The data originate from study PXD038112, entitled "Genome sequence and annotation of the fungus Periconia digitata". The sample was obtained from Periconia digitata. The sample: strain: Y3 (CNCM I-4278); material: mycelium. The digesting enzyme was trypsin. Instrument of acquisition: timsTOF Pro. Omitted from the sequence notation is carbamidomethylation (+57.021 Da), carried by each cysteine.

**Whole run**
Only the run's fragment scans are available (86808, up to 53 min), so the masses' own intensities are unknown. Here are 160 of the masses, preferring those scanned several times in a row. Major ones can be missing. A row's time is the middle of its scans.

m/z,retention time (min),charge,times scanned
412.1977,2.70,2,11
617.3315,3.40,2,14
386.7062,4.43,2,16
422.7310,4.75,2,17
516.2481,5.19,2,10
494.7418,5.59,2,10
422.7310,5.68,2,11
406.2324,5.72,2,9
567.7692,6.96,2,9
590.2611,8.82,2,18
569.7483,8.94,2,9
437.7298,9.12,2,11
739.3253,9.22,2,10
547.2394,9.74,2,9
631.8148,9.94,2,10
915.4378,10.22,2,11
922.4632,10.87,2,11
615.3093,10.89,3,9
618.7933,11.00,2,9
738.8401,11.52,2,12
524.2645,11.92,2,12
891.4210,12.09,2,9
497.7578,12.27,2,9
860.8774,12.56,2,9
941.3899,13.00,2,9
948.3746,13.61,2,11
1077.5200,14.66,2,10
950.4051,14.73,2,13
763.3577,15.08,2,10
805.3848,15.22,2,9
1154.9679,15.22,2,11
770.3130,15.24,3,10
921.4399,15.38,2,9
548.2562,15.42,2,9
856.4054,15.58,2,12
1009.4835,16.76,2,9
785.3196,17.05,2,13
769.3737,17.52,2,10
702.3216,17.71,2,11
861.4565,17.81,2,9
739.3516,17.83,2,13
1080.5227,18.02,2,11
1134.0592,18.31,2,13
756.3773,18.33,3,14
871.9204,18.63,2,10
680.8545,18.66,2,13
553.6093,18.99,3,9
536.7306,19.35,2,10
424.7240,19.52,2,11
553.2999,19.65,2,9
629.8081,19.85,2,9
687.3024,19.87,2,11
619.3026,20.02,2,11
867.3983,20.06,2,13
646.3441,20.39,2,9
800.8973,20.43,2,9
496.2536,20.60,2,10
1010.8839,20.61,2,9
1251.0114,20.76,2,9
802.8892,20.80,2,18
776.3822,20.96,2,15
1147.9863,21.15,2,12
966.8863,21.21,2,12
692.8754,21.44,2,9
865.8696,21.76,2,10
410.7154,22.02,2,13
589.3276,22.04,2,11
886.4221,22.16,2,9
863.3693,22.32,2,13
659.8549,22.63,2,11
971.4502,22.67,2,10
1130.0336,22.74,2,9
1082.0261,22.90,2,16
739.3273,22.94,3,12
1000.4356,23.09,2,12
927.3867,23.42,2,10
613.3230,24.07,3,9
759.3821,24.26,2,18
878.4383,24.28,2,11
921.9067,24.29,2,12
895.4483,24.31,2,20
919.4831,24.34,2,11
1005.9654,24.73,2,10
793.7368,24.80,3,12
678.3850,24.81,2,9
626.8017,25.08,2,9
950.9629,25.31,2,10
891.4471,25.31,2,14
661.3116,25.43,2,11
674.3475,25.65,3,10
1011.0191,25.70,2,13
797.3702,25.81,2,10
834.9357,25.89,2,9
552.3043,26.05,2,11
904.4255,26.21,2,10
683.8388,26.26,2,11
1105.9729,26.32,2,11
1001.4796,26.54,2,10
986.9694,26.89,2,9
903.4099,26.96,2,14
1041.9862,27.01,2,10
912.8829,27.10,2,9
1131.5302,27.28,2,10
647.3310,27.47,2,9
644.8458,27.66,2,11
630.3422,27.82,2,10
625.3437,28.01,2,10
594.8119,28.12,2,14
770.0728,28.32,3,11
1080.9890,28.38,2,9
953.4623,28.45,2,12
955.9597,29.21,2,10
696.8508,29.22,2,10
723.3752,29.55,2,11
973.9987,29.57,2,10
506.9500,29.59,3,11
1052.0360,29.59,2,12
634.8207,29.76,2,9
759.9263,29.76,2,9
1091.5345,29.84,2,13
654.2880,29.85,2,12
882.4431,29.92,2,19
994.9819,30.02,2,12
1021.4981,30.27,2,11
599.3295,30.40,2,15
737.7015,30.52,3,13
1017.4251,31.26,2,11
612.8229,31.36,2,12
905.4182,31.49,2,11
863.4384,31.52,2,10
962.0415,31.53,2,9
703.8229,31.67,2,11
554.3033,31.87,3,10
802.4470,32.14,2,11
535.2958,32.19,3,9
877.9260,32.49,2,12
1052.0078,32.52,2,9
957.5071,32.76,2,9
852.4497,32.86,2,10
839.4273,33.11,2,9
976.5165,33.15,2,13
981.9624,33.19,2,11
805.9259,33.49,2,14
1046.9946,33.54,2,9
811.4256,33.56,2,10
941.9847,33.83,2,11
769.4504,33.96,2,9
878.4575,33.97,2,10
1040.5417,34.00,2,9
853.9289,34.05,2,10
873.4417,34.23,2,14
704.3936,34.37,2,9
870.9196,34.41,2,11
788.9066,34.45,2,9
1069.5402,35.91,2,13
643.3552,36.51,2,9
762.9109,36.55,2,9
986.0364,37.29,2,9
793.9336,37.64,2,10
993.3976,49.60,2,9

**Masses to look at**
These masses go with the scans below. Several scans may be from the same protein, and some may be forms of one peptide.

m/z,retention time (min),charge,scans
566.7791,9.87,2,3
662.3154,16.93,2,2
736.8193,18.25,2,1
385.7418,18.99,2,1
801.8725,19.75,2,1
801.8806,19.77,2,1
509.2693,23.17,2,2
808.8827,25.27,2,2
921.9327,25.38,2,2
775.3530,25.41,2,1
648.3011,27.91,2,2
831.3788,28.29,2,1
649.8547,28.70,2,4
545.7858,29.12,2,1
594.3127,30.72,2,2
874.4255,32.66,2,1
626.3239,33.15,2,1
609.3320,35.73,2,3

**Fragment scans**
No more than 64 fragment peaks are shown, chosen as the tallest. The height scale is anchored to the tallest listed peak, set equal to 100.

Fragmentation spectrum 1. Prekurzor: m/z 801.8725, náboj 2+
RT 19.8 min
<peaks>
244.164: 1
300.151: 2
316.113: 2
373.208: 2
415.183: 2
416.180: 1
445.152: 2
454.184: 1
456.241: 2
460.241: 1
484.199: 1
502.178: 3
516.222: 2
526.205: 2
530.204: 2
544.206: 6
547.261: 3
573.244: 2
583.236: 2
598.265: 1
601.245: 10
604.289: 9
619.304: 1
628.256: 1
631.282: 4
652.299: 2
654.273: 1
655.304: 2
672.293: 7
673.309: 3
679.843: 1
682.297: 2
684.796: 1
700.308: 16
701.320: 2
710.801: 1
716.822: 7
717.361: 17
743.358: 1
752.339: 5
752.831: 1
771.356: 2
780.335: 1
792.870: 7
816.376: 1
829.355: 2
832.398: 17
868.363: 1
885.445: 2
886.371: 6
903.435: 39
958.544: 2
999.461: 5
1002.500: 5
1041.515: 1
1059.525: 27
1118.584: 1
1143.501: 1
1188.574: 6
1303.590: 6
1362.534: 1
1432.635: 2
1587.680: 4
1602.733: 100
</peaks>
Top hit: VAEDEGVADLGSSEPK, probability 0.99
Fragment annotation:
y(2) 244.164
b(3) 300.151
internal-AED 316.113
y(3) 373.208
b(4) 415.183
internal-AEDE 445.152
y(4) 460.241
b(5)-H2O 526.205
y(5) 547.261
a(6) 573.244
b(6)-H2O 583.236
b(6) 601.245
y(6) 604.289
y(13)^2 652.299
b(7)-H2O 682.297
b(7) 700.308
y(14)^2 716.822
y(7) 717.361
y(15)^2 752.339
b(8) 771.356
p-H2O^2 792.870
y(8) 832.398
b(9)-H2O 868.363
b(9) 886.371
y(9) 903.435
b(10) 999.461
y(10) 1002.500
y(11)-H2O 1041.515
y(11) 1059.525
b(12) 1143.501
y(12) 1188.574
y(13) 1303.590
y(14) 1432.635
p 1602.733

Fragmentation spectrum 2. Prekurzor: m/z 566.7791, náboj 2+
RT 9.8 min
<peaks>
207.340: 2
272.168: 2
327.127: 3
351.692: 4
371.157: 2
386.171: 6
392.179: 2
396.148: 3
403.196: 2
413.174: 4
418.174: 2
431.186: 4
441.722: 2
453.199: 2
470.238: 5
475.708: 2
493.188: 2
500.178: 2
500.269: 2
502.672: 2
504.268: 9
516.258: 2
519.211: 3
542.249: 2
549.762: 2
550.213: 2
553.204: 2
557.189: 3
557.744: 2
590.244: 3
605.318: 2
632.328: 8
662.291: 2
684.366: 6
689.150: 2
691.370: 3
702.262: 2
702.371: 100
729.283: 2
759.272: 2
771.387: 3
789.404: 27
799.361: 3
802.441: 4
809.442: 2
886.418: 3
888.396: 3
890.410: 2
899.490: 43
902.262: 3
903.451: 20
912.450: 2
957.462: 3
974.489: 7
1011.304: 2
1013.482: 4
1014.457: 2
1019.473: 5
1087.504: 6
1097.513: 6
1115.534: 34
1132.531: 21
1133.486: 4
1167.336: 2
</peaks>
Top hit: TGANSPTLSER, probability 0.99
Fragment annotation:
b(4)-NH3 327.127
y(6)^2 351.692
b(5)-H2O 413.174
b(5) 431.186
y(4) 504.268
y(10)^2 516.258
y(5) 605.318
y(6)-H2O 684.366
y(6) 702.371
y(7)-H2O 771.387
y(7) 789.404
y(8)-NH3 886.418
y(8) 903.451
y(9)-NH3 957.462
y(9) 974.489
y(10)-H2O 1013.482

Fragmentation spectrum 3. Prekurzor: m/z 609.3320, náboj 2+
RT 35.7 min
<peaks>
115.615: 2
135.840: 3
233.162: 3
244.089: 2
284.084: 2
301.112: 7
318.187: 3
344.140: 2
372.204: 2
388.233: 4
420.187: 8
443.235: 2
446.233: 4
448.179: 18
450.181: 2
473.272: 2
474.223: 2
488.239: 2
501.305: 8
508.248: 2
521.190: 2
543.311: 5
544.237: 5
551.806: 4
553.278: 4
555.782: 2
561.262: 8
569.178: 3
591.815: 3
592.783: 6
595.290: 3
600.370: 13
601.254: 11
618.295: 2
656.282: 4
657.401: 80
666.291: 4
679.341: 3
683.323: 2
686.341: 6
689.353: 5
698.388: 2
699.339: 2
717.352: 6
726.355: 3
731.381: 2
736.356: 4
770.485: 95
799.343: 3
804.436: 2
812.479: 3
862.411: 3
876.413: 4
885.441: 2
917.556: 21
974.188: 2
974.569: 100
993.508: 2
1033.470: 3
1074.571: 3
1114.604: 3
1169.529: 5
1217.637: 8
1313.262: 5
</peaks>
Top hit: DQGFLGVINVR, probability 0.99
Fragment annotation:
b(2) 244.089
b(3)-NH3 284.084
b(3) 301.112
y(3) 388.233
a(4) 420.187
b(4) 448.179
y(4) 501.305
y(10)-NH3^2 543.311
b(5)-NH3 544.237
b(5) 561.262
y(5) 600.370
b(6)-NH3 601.254
y(6) 657.401
a(7) 689.353
b(7)-H2O 699.339
b(7) 717.352
y(7) 770.485
y(8) 917.556
y(9) 974.569

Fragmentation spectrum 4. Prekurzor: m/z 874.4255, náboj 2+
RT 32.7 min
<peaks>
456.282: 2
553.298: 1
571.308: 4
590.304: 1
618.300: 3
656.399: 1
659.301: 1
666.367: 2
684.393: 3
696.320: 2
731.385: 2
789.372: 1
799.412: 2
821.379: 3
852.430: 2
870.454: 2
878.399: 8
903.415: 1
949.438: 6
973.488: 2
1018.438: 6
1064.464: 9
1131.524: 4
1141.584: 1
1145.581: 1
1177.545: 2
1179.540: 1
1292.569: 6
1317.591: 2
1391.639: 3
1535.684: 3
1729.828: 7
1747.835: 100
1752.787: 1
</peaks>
Top hit: IGSVVDLDAGGDEMLTR, probability 0.99
Fragment annotation:
b(5) 456.282
b(6)-H2O 553.298
b(6) 571.308
a(7) 656.399
b(7) 684.393
y(13)^2 696.320
y(15)^2 789.372
b(8) 799.412
y(7) 821.379
b(9) 870.454
y(8) 878.399
y(9) 949.438
y(10) 1064.464
y(11) 1177.545
y(12) 1292.569
y(13) 1391.639
p 1747.835

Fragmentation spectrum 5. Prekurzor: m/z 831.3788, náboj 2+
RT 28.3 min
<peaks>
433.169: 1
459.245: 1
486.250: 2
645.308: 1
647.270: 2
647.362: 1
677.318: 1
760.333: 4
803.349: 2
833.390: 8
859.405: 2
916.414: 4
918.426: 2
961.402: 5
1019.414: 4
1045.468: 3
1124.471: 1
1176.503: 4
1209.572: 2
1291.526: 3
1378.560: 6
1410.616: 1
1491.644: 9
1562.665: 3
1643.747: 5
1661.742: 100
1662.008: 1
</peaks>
Top hit: VALSDMEGVDADFHR, probability 0.99
Fragment annotation:
y(3) 459.245
b(5) 486.250
y(5) 645.308
y(6) 760.333
b(8) 803.349
y(7) 859.405
y(8) 916.414
y(9) 1045.468
y(10) 1176.503
y(11) 1291.526
y(12) 1378.560
y(13) 1491.644
y(14) 1562.665
p 1661.742

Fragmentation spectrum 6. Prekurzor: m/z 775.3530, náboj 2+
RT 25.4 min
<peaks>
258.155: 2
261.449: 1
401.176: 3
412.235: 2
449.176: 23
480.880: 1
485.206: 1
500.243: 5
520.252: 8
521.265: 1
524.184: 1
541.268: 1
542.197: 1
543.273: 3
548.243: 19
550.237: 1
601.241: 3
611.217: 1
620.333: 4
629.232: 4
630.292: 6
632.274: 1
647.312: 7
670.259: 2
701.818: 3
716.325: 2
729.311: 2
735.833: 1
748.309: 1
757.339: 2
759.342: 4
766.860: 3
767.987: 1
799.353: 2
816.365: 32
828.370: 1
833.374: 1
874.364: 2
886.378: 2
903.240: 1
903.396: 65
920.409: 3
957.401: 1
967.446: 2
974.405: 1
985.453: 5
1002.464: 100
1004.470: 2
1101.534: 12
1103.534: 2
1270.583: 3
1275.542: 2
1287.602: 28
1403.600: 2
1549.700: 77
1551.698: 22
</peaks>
Top hit: FDWVVSGESMHQK, probability 0.99
Fragment annotation:
y(3) 412.235
b(3) 449.176
a(4) 520.252
y(4) 543.273
b(4) 548.243
y(5) 630.292
b(5) 647.312
y(12)^2 701.818
y(6) 759.342
p-NH3^2 766.860
y(7)-NH3 799.353
y(7) 816.365
y(8)-NH3 886.378
y(8) 903.396
b(8) 920.409
y(9)-NH3 985.453
y(9) 1002.464
y(10) 1101.534
y(11)-NH3 1270.583
b(11) 1275.542
y(11) 1287.602
b(12) 1403.600
p 1549.700

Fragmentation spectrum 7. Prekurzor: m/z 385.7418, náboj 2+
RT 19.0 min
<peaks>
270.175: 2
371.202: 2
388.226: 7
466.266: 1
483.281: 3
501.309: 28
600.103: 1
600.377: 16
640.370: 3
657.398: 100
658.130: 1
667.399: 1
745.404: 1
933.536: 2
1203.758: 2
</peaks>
Against scan 3, this peptide measures about 447.18 Da lighter. Recurring here: that scan's y(3), y(4), y(5) and y(6).
Top hit: LGVINVR, probability 0.99
Fragment annotation:
y(3)-NH3 371.202
y(3) 388.226
y(4) 501.309
y(5) 600.377
y(6)-NH3 640.370
y(6) 657.398

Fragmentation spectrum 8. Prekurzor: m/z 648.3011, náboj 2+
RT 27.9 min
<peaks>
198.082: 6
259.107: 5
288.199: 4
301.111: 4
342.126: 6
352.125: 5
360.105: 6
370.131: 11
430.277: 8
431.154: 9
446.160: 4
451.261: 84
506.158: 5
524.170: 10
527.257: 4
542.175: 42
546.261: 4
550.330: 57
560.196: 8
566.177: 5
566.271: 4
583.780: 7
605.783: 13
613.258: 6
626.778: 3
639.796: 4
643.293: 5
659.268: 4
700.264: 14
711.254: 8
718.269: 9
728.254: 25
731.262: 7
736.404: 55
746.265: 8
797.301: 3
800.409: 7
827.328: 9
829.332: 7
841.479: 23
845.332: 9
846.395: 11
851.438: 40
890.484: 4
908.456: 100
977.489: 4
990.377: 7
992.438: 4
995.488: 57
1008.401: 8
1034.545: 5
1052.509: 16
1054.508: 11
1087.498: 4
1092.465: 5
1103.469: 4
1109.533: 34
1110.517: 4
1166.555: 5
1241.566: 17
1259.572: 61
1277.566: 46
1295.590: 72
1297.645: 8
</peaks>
Top hit: EGGGSGDWVYLR, probability 0.99
Fragment annotation:
y(2) 288.199
b(4) 301.111
b(5)-H2O 370.131
y(3) 451.261
b(7)-H2O 542.175
y(10)-H2O^2 546.261
y(4) 550.330
b(7) 560.196
y(11)^2 583.780
p-NH3^2 639.796
a(8) 718.269
b(8)-H2O 728.254
y(5) 736.404
b(8) 746.265
b(9)-H2O 827.328
b(9) 845.332
y(6) 851.438
y(7) 908.456
y(8)-H2O 977.489
b(10)-H2O 990.377
y(8) 995.488
b(10) 1008.401
y(9) 1052.509
b(11)-H2O 1103.469
y(10) 1109.533
y(11) 1166.555
p 1295.590

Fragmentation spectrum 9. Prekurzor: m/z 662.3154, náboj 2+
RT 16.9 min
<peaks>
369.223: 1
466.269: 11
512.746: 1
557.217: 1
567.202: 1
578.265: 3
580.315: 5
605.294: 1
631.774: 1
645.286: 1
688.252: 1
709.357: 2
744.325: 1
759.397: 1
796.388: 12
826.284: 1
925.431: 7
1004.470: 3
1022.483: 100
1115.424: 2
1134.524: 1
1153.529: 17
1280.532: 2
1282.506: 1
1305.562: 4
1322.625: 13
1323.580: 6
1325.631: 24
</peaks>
Top hit: GLMPESENPPPR, probability 0.99
Fragment annotation:
y(3) 369.223
y(4) 466.269
internal-PESEN 557.217
y(5) 580.315
y(6) 709.357
b(7) 744.325
y(7) 796.388
y(8) 925.431
y(9)-H2O 1004.470
y(9) 1022.483
y(10) 1153.529

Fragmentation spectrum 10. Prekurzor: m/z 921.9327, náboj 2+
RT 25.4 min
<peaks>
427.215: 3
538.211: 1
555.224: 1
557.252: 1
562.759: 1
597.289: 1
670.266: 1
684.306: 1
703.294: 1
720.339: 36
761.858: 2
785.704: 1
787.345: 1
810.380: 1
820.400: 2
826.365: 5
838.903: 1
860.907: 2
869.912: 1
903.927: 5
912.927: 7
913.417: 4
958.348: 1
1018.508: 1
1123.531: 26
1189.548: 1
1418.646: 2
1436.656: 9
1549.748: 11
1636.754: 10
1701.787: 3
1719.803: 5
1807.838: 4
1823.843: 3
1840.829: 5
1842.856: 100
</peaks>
Top hit: NPEDVDRPTVPTDISTS, probability 0.90
Fragment annotation:
internal-PTDI 427.215
b(5)-NH3 538.211
b(6) 670.266
y(7) 720.339
b(15)-NH3^2 810.380
b(7) 826.365
b(16)-NH3^2 860.907
p-H2O^2 912.927
p-NH3^2 913.417
b(10) 1123.531
b(13)-H2O 1418.646
b(13) 1436.656
b(14) 1549.748
b(15) 1636.754
b(16)-H2O 1719.803
p 1842.856

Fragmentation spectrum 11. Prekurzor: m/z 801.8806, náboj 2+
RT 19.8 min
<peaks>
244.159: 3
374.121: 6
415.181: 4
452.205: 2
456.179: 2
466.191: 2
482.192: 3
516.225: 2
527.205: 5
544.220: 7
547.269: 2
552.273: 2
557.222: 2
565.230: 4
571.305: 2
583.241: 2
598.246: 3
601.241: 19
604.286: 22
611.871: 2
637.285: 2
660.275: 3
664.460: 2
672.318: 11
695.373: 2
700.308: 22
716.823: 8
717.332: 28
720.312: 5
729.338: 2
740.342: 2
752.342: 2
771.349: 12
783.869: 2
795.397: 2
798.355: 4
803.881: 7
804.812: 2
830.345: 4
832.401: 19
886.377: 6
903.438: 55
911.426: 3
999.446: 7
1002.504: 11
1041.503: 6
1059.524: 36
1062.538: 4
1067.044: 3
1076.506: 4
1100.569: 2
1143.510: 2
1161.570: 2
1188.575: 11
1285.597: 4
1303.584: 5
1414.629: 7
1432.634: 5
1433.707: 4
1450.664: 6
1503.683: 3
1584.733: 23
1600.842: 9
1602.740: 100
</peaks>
The same precursor as scan 1 and at about the same time. Shared peaks include scan 1's y(9), y(10), y(11), y(12), y(13), y(14), y(14)^2 and y(15)^2.
Top hit: VAEDEGVADLGSSEPK, probability 0.90
Fragment annotation:
b(4) 415.181
a(5) 516.225
b(5) 544.220
y(5) 547.269
b(6)-H2O 583.241
b(6) 601.241
y(6) 604.286
a(7) 672.318
b(7) 700.308
y(14)^2 716.823
y(15)^2 752.342
b(8) 771.349
y(8) 832.401
b(9) 886.377
y(9) 903.438
b(10) 999.446
y(10) 1002.504
y(11)-H2O 1041.503
y(11) 1059.524
b(12) 1143.510
y(12) 1188.575
y(13)-H2O 1285.597
y(13) 1303.584
y(14)-H2O 1414.629
y(14) 1432.634
y(15) 1503.683
p 1602.740

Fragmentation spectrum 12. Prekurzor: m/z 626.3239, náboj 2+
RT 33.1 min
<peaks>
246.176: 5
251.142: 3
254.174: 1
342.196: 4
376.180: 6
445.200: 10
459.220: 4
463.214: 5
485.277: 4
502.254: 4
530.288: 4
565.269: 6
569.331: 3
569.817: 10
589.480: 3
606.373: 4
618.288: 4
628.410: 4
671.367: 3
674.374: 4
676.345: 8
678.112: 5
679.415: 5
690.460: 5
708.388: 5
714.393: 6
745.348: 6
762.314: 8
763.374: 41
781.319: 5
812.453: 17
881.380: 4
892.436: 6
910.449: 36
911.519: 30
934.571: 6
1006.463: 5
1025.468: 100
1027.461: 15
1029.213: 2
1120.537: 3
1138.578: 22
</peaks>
Top hit: ILDFSISDDVK, probability 0.99
Fragment annotation:
y(2) 246.176
b(3) 342.196
internal-LDF 376.180
internal-LDFS 463.214
b(6)-H2O 671.367
y(6) 676.345
y(7) 763.374
y(8)-H2O 892.436
y(8) 910.449
b(9) 1006.463
y(9) 1025.468
y(10)-H2O 1120.537

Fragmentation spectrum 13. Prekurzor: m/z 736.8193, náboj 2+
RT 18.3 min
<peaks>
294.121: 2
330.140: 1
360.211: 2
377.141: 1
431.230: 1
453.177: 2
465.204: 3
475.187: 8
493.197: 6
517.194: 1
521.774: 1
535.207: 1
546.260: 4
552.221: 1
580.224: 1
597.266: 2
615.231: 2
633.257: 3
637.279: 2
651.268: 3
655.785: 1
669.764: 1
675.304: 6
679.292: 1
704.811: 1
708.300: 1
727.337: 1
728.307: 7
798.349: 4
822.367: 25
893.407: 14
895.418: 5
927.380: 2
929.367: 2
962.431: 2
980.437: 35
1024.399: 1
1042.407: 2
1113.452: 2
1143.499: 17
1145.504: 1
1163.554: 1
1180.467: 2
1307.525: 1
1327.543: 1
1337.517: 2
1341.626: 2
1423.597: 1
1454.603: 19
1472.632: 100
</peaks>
Top hit: GSGGAYSAFEDAQGR, probability 0.99
Fragment annotation:
b(5) 330.140
y(4) 431.230
a(6) 465.204
b(6)-H2O 475.187
b(6) 493.197
y(5) 546.260
b(7) 580.224
b(8)-H2O 633.257
b(8) 651.268
y(13)-H2O^2 655.785
y(6) 675.304
y(14)^2 708.300
p-NH3^2 728.307
b(9) 798.349
y(7) 822.367
y(8) 893.407
b(10) 927.380
y(9)-H2O 962.431
y(9) 980.437
b(11)-H2O 1024.399
b(11) 1042.407
b(12) 1113.452
y(10) 1143.499
p 1472.632

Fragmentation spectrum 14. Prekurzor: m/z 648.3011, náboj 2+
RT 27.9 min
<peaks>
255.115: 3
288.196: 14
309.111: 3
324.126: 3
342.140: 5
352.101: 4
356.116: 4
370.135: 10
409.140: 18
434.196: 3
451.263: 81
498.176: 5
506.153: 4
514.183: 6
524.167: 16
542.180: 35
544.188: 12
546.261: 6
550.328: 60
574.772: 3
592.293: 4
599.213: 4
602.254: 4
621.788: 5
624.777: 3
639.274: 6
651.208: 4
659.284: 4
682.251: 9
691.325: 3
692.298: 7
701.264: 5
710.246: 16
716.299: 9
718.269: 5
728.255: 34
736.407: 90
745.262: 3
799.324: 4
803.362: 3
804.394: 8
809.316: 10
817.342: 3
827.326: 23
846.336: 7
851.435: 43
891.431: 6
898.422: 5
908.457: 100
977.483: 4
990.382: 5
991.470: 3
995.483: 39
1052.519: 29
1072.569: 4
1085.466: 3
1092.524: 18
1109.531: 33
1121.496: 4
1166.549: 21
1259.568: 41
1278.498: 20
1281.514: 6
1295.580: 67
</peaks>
The same precursor as scan 8 and at about the same time. Recurring here: that scan's y(4), y(5), y(6), y(7), y(8), y(9), y(10) and y(11).
Top hit: EGGGSGDWVYLR, probability 0.99
Fragment annotation:
b(5)-H2O 370.135
y(3) 451.263
b(7)-H2O 542.180
y(10)-H2O^2 546.261
y(4) 550.328
y(11)-H2O^2 574.772
b(8)-H2O 728.255
y(5) 736.407
b(9)-H2O 827.326
y(6) 851.435
y(7)-NH3 891.431
y(7) 908.457
y(8)-H2O 977.483
b(10)-H2O 990.382
y(8) 995.483
y(9) 1052.519
y(10) 1109.531
b(11) 1121.496
y(11) 1166.549

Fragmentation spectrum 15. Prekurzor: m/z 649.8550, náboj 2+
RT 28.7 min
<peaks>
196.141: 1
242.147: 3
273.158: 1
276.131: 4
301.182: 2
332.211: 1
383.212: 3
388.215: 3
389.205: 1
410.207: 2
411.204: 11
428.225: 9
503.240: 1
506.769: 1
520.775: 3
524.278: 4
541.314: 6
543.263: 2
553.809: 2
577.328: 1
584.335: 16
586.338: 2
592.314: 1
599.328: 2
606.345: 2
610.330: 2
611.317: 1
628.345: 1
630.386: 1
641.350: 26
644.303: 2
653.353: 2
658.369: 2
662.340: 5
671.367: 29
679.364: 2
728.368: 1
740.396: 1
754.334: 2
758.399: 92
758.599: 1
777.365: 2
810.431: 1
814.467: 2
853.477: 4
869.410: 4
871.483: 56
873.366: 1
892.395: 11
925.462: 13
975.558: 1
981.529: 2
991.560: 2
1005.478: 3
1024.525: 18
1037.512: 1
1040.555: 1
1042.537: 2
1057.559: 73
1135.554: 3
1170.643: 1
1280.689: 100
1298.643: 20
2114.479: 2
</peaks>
Top hit: QIWLSSPVSGPK, probability 0.99
Fragment annotation:
b(2) 242.147
y(3) 301.182
y(4) 388.215
b(3)-NH3 411.204
b(3) 428.225
y(10)-NH3^2 520.775
b(4)-NH3 524.278
b(4) 541.314
y(6) 584.335
b(5)-H2O 610.330
b(5)-NH3 611.317
b(5) 628.345
y(7)-H2O 653.353
y(7) 671.367
y(8)-H2O 740.396
y(8) 758.399
y(9)-H2O 853.477
y(9) 871.483
y(10) 1057.559
y(11) 1170.643

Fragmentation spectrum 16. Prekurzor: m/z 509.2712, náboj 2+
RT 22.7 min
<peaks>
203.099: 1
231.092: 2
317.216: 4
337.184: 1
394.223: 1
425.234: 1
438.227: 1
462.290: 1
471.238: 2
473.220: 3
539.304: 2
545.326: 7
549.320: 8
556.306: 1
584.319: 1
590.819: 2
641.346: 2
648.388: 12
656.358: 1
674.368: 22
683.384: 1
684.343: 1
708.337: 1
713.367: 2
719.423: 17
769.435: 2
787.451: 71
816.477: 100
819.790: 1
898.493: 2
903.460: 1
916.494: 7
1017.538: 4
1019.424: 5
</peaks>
Top hit: TELEVELGK, probability 0.99
Fragment annotation:
a(2) 203.099
y(3) 317.216
b(4) 473.220
y(5) 545.326
y(6)-H2O 656.358
y(6) 674.368
y(7)-H2O 769.435
y(7) 787.451
y(8) 916.494
p 1017.538

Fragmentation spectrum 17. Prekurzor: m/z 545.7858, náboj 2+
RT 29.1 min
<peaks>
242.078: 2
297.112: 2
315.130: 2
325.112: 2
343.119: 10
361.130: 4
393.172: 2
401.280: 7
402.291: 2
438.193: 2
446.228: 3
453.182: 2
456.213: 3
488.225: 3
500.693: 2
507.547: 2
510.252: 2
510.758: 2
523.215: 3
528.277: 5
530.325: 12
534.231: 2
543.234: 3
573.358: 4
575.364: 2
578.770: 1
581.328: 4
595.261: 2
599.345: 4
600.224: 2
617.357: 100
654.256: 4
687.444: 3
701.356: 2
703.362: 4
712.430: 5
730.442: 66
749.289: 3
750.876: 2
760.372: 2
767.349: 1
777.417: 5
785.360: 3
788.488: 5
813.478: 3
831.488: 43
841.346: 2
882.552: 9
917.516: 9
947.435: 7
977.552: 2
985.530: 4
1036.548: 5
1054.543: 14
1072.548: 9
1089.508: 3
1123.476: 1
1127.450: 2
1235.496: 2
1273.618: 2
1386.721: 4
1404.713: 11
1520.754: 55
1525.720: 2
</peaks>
Top hit: DGSTLSEIIR, probability 0.99
Fragment annotation:
b(3)-H2O 242.078
b(4)-H2O 343.119
b(4) 361.130
y(3) 401.280
b(5)-H2O 456.213
y(4) 530.325
b(6)-H2O 543.234
y(5)-H2O 599.345
y(5) 617.357
y(6)-H2O 712.430
y(6) 730.442
b(8)-H2O 785.360
y(7)-H2O 813.478
y(7) 831.488

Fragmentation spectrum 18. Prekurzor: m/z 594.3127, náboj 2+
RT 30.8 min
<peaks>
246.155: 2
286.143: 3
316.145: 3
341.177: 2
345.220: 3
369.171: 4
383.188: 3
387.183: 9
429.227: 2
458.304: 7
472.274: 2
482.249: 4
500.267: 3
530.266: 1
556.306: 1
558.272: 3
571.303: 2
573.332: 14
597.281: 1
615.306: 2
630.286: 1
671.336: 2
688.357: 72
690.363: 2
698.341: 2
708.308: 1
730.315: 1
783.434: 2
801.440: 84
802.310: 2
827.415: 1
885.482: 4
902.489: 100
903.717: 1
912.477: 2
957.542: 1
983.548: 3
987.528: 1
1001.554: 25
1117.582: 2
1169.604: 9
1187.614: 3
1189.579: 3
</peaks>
Top hit: ADVTLDDLVAR, probability 0.99
Fragment annotation:
y(2) 246.155
b(3) 286.143
internal-DVT 316.145
y(3) 345.220
b(4)-H2O 369.171
b(4) 387.183
y(4) 458.304
a(5) 472.274
b(5)-H2O 482.249
b(5) 500.267
y(5)-NH3 556.306
y(5) 573.332
b(6)-H2O 597.281
y(6)-NH3 671.336
y(6) 688.357
b(7) 730.315
y(7)-H2O 783.434
y(7) 801.440
y(8) 902.489
y(9)-H2O 983.548
y(9) 1001.554
p 1187.614

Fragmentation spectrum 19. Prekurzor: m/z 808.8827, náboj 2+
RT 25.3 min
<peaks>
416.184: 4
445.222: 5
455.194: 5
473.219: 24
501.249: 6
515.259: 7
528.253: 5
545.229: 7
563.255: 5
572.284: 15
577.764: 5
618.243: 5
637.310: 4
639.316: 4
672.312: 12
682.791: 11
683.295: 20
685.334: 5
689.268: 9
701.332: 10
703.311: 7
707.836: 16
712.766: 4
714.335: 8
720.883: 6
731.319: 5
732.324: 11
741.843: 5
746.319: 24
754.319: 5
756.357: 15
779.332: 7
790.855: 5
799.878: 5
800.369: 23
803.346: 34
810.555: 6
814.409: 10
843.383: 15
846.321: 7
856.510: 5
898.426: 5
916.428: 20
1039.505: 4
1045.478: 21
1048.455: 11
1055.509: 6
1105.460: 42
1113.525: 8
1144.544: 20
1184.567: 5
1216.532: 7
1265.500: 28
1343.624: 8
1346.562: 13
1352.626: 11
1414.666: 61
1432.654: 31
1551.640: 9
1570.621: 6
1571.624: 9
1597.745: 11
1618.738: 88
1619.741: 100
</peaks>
Compared with scan 16, this peptide measures about 599.22 Da heavier. The peaks in common include scan 16's b(4). Shifted by that mass: that scan's y(3) to 916.428 (y(9) here), y(5) to 1144.544 (y(11) here).
Top hit: TELEVELGKDNDAPS, probability 0.99
Fragment annotation:
b(4) 473.219
b(5) 572.284
y(6) 618.243
y(12)^2 637.310
b(12)^2 672.312
y(13)-NH3^2 685.334
b(6) 701.332
b(13)^2 707.836
y(7) 746.319
b(14)^2 756.357
p-H2O^2 799.878
p-NH3^2 800.369
y(8) 803.346
b(7) 814.409
y(9)-H2O 898.426
y(9) 916.428
y(10) 1045.478
y(11) 1144.544
b(12) 1343.624
b(13) 1414.666

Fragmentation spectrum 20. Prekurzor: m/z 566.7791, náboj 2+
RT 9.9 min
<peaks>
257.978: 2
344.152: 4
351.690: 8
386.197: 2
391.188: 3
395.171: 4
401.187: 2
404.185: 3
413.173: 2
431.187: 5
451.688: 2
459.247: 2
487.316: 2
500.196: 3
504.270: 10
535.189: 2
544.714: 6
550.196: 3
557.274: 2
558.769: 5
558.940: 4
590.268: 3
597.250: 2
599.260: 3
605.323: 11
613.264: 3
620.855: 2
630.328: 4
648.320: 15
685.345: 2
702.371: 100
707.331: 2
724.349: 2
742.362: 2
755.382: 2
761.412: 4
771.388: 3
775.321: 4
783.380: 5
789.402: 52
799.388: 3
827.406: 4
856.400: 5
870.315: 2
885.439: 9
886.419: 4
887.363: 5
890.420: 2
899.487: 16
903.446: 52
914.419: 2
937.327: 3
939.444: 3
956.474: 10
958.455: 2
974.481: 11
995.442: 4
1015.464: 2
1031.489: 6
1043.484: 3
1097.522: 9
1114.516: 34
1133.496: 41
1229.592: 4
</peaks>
Same precursor as scan 2 and at about the same time. Shared peaks include that scan's b(5), y(4), y(5), y(6), y(6)^2, y(7), y(8) and y(9).
Top hit: TGANSPTLSER, probability 0.99
Fragment annotation:
b(4) 344.152
y(6)^2 351.690
y(7)-H2O^2 386.197
y(3) 391.188
b(5)-H2O 413.173
b(5) 431.187
y(4) 504.270
y(5) 605.323
y(6)-NH3 685.345
y(6) 702.371
b(8)-H2O 724.349
b(8) 742.362
y(7)-H2O 771.388
y(7) 789.402
y(8)-H2O 885.439
y(8)-NH3 886.419
y(8) 903.446
y(9)-H2O 956.474
b(10) 958.455
y(9) 974.481
y(10) 1031.489

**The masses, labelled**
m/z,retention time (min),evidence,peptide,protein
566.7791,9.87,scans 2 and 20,TGANSPTLSER,HECT-type E3 ubiquitin transferase (A0A9W4XS71)
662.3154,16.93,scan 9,GLMPESENPPPR,ferroxidase (A0A9W4U349)
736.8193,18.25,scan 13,GSGGAYSAFEDAQGR,HECT-type E3 ubiquitin transferase (A0A9W4XS71)
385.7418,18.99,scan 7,LGVINVR,HECT-type E3 ubiquitin transferase (A0A9W4XS71)
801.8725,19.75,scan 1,VAEDEGVADLGSSEPK,Translation initiation factor eIF2B subunit alpha (A0A9W4UTX7)
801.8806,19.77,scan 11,VAEDEGVADLGSSEPK,Translation initiation factor eIF2B subunit alpha (A0A9W4UTX7)
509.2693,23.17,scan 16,TELEVELGK,ferroxidase (A0A9W4U349)
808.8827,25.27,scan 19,TELEVELGKDNDAPS,ferroxidase (A0A9W4U349)
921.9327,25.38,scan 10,NPEDVDRPTVPTDISTS,ferroxidase (A0A9W4U349)
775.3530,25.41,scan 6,FDWVVSGESMHQK,ferroxidase (A0A9W4U349)
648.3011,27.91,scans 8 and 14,EGGGSGDWVYLR,ferroxidase (A0A9W4U349)
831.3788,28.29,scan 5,VALSDMEGVDADFHR,HECT-type E3 ubiquitin transferase (A0A9W4XS71)
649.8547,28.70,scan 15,QIWLSSPVSGPK,ferroxidase (A0A9W4U349)
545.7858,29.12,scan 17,DGSTLSEIIR,ferroxidase (A0A9W4U349)
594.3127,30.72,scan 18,ADVTLDDLVAR,ferroxidase (A0A9W4U349)
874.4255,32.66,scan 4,IGSVVDLDAGGDEMLTR,HECT-type E3 ubiquitin transferase (A0A9W4XS71)
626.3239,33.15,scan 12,ILDFSISDDVK,Translation initiation factor eIF2B subunit alpha (A0A9W4UTX7)
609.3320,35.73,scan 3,DQGFLGVINVR,HECT-type E3 ubiquitin transferase (A0A9W4XS71)

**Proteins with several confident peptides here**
- Scans 1, 11 and 12: 2 peptides of Translation initiation factor eIF2B subunit alpha (PDIGIT_LOCUS15491, A0A9W4UTX7). These scans cover residues 277-287 and 294-309 of its 351 residues.
- Scans 2, 3, 4, 5, 7, 13 and 20: 6 peptides of HECT-type E3 ubiquitin transferase (PDIGIT_LOCUS11838, A0A9W4XS71). These scans cover residues 83-110, 222-236, 300-310 and 586-600 of its 606 residues.
- Scans 6, 8, 9, 10, 14, 15, 16, 17, 18 and 19: 9 peptides of ferroxidase (PDIGIT_LOCUS1225, A0A9W4U349). These scans cover residues 58-86, 92-102, 143-154 and 156-205 of its 205 residues.